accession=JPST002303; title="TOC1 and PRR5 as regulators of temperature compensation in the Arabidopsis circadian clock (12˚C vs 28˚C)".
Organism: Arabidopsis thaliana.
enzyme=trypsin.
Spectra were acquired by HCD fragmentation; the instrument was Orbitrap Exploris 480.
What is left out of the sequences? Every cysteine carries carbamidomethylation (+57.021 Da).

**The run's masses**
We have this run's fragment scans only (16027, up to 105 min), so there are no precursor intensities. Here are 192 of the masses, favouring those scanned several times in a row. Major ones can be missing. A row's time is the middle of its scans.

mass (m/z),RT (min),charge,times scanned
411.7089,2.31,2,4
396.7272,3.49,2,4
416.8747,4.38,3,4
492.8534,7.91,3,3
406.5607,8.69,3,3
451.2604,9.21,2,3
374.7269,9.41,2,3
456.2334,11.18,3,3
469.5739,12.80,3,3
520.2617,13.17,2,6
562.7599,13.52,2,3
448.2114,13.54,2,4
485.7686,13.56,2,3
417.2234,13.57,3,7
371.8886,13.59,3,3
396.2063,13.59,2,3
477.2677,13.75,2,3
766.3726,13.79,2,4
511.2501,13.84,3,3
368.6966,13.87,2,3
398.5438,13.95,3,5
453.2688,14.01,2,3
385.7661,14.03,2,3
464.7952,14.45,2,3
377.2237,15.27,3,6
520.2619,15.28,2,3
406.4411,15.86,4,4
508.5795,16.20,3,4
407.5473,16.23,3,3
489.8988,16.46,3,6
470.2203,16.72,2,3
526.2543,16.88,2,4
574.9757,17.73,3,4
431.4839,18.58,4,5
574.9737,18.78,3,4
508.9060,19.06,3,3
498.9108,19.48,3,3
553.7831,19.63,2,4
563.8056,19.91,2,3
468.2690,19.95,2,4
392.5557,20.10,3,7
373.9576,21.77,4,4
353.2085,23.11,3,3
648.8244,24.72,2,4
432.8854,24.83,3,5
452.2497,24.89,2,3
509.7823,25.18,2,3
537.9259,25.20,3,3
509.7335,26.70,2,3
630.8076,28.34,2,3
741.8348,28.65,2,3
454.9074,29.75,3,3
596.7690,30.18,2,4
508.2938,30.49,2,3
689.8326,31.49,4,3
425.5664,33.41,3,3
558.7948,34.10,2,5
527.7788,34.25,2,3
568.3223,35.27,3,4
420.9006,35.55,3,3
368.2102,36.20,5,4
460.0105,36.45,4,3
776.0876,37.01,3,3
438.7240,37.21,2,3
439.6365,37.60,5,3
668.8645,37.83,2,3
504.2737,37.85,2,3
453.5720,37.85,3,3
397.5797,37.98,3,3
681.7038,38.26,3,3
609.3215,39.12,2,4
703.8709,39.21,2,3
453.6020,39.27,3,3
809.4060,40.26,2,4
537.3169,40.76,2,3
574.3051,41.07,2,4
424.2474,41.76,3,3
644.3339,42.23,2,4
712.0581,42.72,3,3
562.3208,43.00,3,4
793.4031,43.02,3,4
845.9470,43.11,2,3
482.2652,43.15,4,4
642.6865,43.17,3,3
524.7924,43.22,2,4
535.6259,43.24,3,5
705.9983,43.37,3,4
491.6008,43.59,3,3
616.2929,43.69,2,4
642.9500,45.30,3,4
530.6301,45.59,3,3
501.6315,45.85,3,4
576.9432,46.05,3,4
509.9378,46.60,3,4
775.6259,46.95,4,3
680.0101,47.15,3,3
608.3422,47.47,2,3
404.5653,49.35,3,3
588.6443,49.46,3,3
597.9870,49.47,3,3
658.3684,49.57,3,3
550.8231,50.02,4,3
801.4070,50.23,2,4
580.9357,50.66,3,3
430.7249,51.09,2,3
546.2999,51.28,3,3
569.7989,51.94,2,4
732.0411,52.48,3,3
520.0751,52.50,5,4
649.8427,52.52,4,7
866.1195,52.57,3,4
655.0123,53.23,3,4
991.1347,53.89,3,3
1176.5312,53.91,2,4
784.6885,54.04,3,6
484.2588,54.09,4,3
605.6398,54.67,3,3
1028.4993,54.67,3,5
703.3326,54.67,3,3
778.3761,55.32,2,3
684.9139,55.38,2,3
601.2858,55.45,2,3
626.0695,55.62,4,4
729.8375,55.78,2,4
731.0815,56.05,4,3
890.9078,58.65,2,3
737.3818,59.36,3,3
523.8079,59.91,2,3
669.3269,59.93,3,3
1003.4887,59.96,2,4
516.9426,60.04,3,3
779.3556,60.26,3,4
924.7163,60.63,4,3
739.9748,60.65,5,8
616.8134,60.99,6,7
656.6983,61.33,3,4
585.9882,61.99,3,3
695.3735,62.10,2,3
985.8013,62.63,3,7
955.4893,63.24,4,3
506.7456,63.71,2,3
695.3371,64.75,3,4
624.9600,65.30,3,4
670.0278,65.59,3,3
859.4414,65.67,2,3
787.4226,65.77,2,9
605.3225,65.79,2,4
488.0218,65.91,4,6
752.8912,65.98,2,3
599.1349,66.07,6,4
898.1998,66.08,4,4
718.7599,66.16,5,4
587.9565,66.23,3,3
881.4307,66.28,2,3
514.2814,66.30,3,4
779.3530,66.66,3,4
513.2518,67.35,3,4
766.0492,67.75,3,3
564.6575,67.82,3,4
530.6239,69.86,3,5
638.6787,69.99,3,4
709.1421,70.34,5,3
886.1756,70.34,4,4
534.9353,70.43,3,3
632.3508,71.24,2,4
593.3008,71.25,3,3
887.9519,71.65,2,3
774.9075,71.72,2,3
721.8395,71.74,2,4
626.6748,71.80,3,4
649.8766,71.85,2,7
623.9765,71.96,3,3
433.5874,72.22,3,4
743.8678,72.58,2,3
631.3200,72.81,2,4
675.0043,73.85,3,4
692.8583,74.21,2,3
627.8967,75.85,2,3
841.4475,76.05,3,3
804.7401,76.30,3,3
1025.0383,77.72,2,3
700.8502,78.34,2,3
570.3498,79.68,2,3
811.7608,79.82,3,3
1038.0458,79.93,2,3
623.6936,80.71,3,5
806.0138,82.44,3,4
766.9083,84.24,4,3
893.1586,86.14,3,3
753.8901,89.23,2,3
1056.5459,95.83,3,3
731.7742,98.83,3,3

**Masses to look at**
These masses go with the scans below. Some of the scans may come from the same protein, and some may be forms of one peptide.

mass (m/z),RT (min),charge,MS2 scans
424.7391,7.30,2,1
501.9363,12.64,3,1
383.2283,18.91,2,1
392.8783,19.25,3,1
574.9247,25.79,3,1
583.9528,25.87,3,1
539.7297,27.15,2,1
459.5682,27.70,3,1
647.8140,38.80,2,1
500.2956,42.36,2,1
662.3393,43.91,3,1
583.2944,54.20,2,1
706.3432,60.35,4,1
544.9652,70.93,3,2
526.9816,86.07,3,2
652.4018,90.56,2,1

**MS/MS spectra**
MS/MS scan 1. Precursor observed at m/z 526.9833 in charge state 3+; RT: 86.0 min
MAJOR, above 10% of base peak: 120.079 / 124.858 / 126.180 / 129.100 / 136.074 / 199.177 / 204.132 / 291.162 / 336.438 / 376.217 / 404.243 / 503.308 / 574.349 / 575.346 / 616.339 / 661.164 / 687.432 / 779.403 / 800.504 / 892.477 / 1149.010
Assigned peaks:
  204.132 y2
  291.162 y3
  404.243 y4
  503.308 y5
  574.349 y6
  687.432 y7
  616.339 b6
  779.403 b7
  892.477 b8
  129.100 y1-H2O
  136.074 immonium Y
Candidate peptides:
  M[Oxidation]KVVAAYLLAVLSGK 0.99

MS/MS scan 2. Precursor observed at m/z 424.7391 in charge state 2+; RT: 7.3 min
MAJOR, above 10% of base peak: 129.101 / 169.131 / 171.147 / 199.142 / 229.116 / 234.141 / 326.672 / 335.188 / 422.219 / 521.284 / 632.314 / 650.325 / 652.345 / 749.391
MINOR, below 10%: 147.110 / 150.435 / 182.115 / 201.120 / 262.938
Assigned peaks:
  147.110 y1
  234.141 y2
  335.188 y3
  422.219 y4
  521.284 y5
  650.325 y6
  749.391 y7
  199.142 b2
  129.101 y1-H2O
  632.314 y6-H2O
  171.147 a2
  201.120 internal VE-CO
  229.116 internal VE
Candidate peptides:
  VVEVSTSK 0.99

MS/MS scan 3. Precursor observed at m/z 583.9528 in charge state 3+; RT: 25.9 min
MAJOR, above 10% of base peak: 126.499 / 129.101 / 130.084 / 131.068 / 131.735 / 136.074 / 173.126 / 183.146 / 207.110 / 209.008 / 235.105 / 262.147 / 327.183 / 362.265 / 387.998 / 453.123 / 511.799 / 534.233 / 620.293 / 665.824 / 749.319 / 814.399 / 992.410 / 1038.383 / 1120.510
Assigned peaks:
  262.147 y2
  620.293 y6
  992.410 y10
  1120.510 y11
  665.824 y13++
  235.105 b2
  207.110 a2
  136.074 immonium Y
Candidate peptides:
  AYGQPIKAGDESGVDSR 0.90

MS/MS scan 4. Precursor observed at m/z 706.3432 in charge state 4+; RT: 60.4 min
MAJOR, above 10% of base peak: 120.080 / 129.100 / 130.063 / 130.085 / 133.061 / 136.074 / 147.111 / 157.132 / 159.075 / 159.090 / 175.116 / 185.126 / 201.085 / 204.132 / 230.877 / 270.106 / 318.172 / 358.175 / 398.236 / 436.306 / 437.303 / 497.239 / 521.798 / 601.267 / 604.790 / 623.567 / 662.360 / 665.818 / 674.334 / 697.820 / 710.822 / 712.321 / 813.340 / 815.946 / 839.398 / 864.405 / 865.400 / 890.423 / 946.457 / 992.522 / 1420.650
Assigned peaks:
  175.116 y1
  662.360 y6
  864.405 y8
  604.790 y11++
  1420.650 y13
  710.822 y13++
  839.398 y15++
  946.457 y17++
  185.126 b2
  157.132 a2
Candidate peptides:
  LAESAADCILTKEPDTDKSDSVGMLR 0.90

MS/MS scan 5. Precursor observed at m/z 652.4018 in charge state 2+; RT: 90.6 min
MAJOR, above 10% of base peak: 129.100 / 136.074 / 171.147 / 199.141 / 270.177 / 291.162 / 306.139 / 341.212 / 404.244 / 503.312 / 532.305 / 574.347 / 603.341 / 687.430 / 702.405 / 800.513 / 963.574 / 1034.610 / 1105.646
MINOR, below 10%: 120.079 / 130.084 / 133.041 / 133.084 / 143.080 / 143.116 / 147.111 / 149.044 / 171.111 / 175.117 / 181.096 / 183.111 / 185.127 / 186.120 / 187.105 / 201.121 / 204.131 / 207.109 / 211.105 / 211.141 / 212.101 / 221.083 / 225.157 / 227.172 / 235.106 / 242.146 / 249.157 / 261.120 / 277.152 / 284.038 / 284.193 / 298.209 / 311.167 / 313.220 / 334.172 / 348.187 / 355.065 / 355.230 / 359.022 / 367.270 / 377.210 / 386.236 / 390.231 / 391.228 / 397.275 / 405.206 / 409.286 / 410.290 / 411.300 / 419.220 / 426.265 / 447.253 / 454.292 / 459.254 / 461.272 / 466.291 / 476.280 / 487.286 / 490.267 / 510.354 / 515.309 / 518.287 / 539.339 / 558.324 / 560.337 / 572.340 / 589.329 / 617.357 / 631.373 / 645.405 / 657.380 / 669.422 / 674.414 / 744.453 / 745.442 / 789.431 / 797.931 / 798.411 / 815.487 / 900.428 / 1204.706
Compared with scan 1, the neutral mass is about 275.14 Da lighter. The peaks in common include scan 1's y2, y3, y4, y5, y6 and y7.
Assigned peaks:
  147.111 y1
  204.131 y2
  291.162 y3
  404.244 y4
  503.312 y5
  574.347 y6
  687.430 y7
  800.513 y8
  963.574 y9
  1034.610 y10
  1105.646 y11
  1204.706 y12
  199.141 b2
  270.177 b3
  341.212 b4
  617.357 b6
  129.100 y1-H2O
  130.084 y1-NH3
  186.120 y2-H2O
  187.105 y2-NH3
  386.236 y4-H2O
  669.422 y7-H2O
  171.147 a2
  313.220 a4
  143.080 internal AA
  143.116 internal VA-CO
  171.111 internal VA
  183.111 internal LS-H2O
  185.127 internal LA
  201.121 internal LS
  207.109 internal AY-CO
  227.172 internal LL
  235.106 internal AY
  242.146 internal VAA
  249.157 internal YL-CO
  277.152 internal YL
  284.193 internal LAV
  298.209 internal LLA
  306.139 internal AAY
  348.187 internal AYL
  390.231 internal YLL
  397.275 internal LLAV
  405.206 internal VAAY
  419.220 internal AAYL
  461.272 internal AYLL
  136.074 immonium Y
Candidate peptides:
  VVAAYLLAVLSGK 0.99

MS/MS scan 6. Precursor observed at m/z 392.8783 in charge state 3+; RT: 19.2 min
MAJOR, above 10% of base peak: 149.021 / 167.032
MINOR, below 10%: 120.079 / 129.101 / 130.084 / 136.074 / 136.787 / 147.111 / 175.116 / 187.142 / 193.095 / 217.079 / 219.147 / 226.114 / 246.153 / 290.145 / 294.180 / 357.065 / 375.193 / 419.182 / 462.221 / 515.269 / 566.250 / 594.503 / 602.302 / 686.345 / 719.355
Assigned peaks:
  175.116 y1
  246.153 y2
  375.193 y3
  462.221 y4
  719.355 y7
  217.079 b2
  602.302 b6
Candidate peptides:
  TDKIGSLSEAR 0.90

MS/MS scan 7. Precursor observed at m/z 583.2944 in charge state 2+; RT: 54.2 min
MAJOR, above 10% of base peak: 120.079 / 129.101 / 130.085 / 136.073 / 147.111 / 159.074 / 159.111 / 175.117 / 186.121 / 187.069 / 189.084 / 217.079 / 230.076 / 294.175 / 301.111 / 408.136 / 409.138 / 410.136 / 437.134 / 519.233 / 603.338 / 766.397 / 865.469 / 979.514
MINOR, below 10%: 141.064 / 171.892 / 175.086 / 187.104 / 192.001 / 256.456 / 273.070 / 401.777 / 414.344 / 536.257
Assigned peaks:
  175.117 y1
  603.338 y5
  766.397 y6
  865.469 y7
  979.514 y8
  187.069 b2
  301.111 b3
  159.074 a2
  136.073 immonium Y
Candidate peptides:
  ADNVYSLIDR 0.99

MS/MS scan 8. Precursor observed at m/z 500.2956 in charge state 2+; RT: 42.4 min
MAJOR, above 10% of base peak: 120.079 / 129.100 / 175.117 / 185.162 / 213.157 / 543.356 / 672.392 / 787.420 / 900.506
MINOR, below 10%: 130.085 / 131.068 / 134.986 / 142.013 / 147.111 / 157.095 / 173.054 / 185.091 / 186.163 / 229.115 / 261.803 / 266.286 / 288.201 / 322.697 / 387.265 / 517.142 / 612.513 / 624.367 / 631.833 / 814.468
Assigned peaks:
  175.117 y1
  288.201 y2
  387.265 y3
  543.356 y5
  672.392 y6
  787.420 y7
  900.506 y8
  213.157 b2
  185.162 a2
  129.100 internal GV-CO
  157.095 internal GV
  229.115 internal LD
Candidate peptides:
  VLDEGVVIR 0.99

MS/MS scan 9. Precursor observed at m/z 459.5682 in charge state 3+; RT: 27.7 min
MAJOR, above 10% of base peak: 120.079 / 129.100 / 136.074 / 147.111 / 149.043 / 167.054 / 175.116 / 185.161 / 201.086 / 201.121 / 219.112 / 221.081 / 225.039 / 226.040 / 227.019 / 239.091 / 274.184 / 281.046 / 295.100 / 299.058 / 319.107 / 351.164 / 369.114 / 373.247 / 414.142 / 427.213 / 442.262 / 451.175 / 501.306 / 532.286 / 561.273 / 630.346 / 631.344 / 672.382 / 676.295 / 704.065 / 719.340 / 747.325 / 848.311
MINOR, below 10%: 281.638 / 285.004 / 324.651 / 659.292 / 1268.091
Assigned peaks:
  175.116 y1
  274.184 y2
  373.247 y3
  501.306 y4
  630.346 y5
  676.295 b6
  747.325 b7
  719.340 a7
  136.074 immonium Y
Candidate peptides:
  DRGPYSAEQVVR 0.90

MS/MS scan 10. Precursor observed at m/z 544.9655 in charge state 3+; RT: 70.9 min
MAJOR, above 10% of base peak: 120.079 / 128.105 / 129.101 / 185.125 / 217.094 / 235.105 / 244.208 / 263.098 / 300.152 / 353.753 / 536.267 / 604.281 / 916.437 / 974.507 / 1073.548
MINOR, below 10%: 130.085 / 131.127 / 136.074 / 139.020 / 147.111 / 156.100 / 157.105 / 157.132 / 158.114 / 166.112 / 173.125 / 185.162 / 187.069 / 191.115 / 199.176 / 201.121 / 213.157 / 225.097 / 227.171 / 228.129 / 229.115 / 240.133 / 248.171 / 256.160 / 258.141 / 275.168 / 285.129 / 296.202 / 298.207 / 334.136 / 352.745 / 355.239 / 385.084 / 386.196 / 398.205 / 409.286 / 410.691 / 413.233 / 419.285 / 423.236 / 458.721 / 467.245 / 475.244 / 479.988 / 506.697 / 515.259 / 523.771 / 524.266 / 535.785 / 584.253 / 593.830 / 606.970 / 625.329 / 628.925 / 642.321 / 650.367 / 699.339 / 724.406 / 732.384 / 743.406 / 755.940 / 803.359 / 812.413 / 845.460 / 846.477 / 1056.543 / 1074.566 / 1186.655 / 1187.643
Assigned peaks:
  147.111 y1
  275.168 y2
  475.244 y4
  604.281 y5
  732.384 y6
  845.460 y7
  423.236 y7++
  974.507 y8
  1186.655 y10
  593.830 y10++
  650.367 y11++
  743.406 y13++
  263.098 b2
  334.136 b3
  129.101 y1-H2O
  130.085 y1-NH3
  258.141 y2-NH3
  386.196 y3-H2O
  1056.543 y9-NH3
  235.105 a2
  298.207 internal ALL
  300.152 internal DAL
  413.233 internal DALL
  120.079 immonium F
Candidate peptides:
  FDALLVELKEAEQK 0.99

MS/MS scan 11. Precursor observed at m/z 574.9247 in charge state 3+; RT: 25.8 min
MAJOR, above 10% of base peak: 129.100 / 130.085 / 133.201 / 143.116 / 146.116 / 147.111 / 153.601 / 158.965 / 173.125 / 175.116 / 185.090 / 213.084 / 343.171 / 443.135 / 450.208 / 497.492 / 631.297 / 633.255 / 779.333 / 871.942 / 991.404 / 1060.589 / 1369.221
Assigned peaks:
  175.116 y1
  450.208 y4
  779.333 y7
  991.404 y9
  631.297 b6
  443.135 internal PDDD
Candidate peptides:
  SKDSNVTPDDDVSGMR 0.90

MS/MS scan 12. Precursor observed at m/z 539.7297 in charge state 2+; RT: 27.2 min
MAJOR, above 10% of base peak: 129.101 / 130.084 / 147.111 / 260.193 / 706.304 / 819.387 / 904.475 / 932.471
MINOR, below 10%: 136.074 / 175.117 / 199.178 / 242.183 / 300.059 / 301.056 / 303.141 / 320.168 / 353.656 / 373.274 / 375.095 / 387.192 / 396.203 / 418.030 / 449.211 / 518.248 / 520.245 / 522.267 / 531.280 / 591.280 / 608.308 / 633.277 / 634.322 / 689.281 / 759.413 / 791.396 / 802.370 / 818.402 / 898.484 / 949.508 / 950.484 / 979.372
Assigned peaks: no assignments
Candidate peptides: no peptide assigned

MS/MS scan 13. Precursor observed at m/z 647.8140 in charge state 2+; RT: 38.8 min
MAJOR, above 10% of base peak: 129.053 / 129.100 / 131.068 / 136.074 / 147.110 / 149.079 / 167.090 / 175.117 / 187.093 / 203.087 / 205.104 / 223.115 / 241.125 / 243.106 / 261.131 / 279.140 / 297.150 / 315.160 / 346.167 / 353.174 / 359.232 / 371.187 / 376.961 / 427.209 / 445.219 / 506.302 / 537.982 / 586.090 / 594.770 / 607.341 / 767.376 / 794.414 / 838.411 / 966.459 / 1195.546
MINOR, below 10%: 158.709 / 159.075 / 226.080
Assigned peaks:
  175.117 y1
  359.232 y3
  506.302 y4
  767.376 y6
  838.411 y7
  1195.546 y10
Candidate peptides:
  VDNQACTFLAR 0.99

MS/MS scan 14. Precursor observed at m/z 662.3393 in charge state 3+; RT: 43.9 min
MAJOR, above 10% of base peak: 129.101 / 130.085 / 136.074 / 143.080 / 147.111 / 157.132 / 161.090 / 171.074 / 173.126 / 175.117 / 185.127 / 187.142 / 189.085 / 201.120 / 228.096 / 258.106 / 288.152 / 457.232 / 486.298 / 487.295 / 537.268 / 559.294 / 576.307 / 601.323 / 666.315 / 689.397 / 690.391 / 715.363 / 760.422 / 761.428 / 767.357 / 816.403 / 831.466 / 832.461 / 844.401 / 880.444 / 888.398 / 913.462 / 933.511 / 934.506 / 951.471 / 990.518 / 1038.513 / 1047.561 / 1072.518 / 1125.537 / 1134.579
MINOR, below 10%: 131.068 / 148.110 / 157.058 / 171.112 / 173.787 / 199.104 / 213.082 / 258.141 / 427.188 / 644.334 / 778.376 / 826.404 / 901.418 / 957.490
Assigned peaks:
  175.117 y1
  486.298 y4
  601.323 y5
  715.363 y6
  816.403 y7
  913.462 y8
  457.232 y8++
  185.127 b2
  844.401 b8
  957.490 b9
  1072.518 b10
  826.404 b8-H2O
  157.132 a2
Candidate peptides:
  AITGRDETLDPTNDPITR 0.90
Probable second peptide in the scan: TVSSAITESFQR, 2+, precursor 663.34. Ions: b2 201.120, b3 288.152, y4 537.268, y5 666.315, y6 767.357, y7 880.444, y8 951.471, y9 1038.513, y10 1125.537

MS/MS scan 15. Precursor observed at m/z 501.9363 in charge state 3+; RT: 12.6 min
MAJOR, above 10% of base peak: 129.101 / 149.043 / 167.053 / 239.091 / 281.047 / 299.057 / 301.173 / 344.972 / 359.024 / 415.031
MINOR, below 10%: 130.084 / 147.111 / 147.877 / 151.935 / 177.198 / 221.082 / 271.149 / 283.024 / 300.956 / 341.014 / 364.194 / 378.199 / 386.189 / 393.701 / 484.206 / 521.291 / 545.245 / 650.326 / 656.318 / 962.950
Against scan 2, this peptide measures about 655.32 Da heavier. Recurring here: that scan's y1, y5 and y6.
Assigned peaks:
  147.111 y1
  521.291 y5
  650.326 y6
  271.149 b2
  656.318 b5
  378.199 b6++
  129.101 y1-H2O
  130.084 y1-NH3
Candidate peptides:
  NRPCKVVEVSTSK 0.90

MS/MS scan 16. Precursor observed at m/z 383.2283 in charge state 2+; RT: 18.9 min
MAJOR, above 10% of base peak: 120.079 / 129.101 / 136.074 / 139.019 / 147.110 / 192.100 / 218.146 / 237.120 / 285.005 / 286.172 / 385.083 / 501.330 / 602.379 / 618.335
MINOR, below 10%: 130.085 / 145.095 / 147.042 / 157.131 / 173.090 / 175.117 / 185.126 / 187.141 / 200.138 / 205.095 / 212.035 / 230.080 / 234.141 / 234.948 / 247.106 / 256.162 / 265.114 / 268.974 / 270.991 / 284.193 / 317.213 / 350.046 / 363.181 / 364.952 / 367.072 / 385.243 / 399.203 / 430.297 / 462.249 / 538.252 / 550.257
Assigned peaks:
  147.110 y1
  218.146 y2
  317.213 y3
  430.297 y4
  501.330 y5
  602.379 y6
  265.114 b2
  129.101 y1-H2O
  130.085 y1-NH3
  200.138 y2-H2O
  247.106 b2-H2O
  237.120 a2
  145.095 internal TA-CO
  157.131 internal AL-CO
  173.090 internal TA
  185.126 internal AL
  284.193 internal ALV
  286.172 internal TAL
  136.074 immonium Y
Candidate peptides:
  YTALVAK 0.99

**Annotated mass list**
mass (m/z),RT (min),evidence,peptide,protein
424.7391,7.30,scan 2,VVEVSTSK,ELF5A-2 (or a close relative)
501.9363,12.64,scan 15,NRPCKVVEVSTSK,ELF5A-2 (or a close relative)
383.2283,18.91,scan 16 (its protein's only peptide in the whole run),YTALVAK,PHT1-1 (or a close relative) (rests on one peptide)
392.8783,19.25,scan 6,TDKIGSLSEAR,AIM1
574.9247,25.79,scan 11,SKDSNVTPDDDVSGMR,VCS
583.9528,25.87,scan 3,AYGQPIKAGDESGVDSR,VCS
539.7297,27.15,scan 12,no label,-
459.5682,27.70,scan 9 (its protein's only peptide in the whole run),DRGPYSAEQVVR,Aluminum induced protein with YGL and LRDR motifs (Q9LIL3) (rests on one peptide)
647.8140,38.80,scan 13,VDNQACTFLAR,Calcium-dependent lipid-binding family protein (A0A1P8AMQ1)
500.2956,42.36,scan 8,VLDEGVVIR,AIM1
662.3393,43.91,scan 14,AITGRDETLDPTNDPITR,Calcium-dependent lipid-binding family protein (A0A1P8AMQ1)
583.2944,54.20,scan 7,ADNVYSLIDR,Calcium-dependent lipid-binding family protein (A0A1P8AMQ1)
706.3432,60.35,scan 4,LAESAADCILTKEPDTDKSDSVGMLR,CLMP1
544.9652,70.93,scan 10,FDALLVELKEAEQK,At3g52300
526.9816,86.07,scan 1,M[Oxidation]KVVAAYLLAVLSGK,hypothetical protein (A0A5S9X1S0)
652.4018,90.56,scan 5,VVAAYLLAVLSGK,hypothetical protein (A0A5S9X1S0)

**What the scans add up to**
- Scans 1 and 5: 2 peptides of hypothetical protein (AT9943_LOCUS7855, A0A5S9X1S0). These scans cover residues 1-15 of its 286 residues.
- Scans 2 and 15: 2 peptides of Eukaryotic translation initiation factor 5A-2 (ELF5A-2, Q93VP3). These scans cover residues 36-48 of its 159 residues. Each could also come from a close relative.
- Scans 3 and 11: 2 peptides of Enhancer of mRNA-decapping protein 4 (VCS, Q9LTT8). These scans cover residues 720-735 and 852-868 of its 1344 residues.
- Scans 6 and 8: 2 peptides of Peroxisomal fatty acid beta-oxidation multifunctional protein AIM1 (AIM1, Q9ZPI6). These scans cover residues 215-225 and 639-647 of its 721 residues.
- Scans 7, 13 and 14: 3 peptides of Calcium-dependent lipid-binding family protein (At1g48090, A0A1P8AMQ1). These scans cover residues 791-800, 1771-1788 and 2436-2446 of its 4173 residues.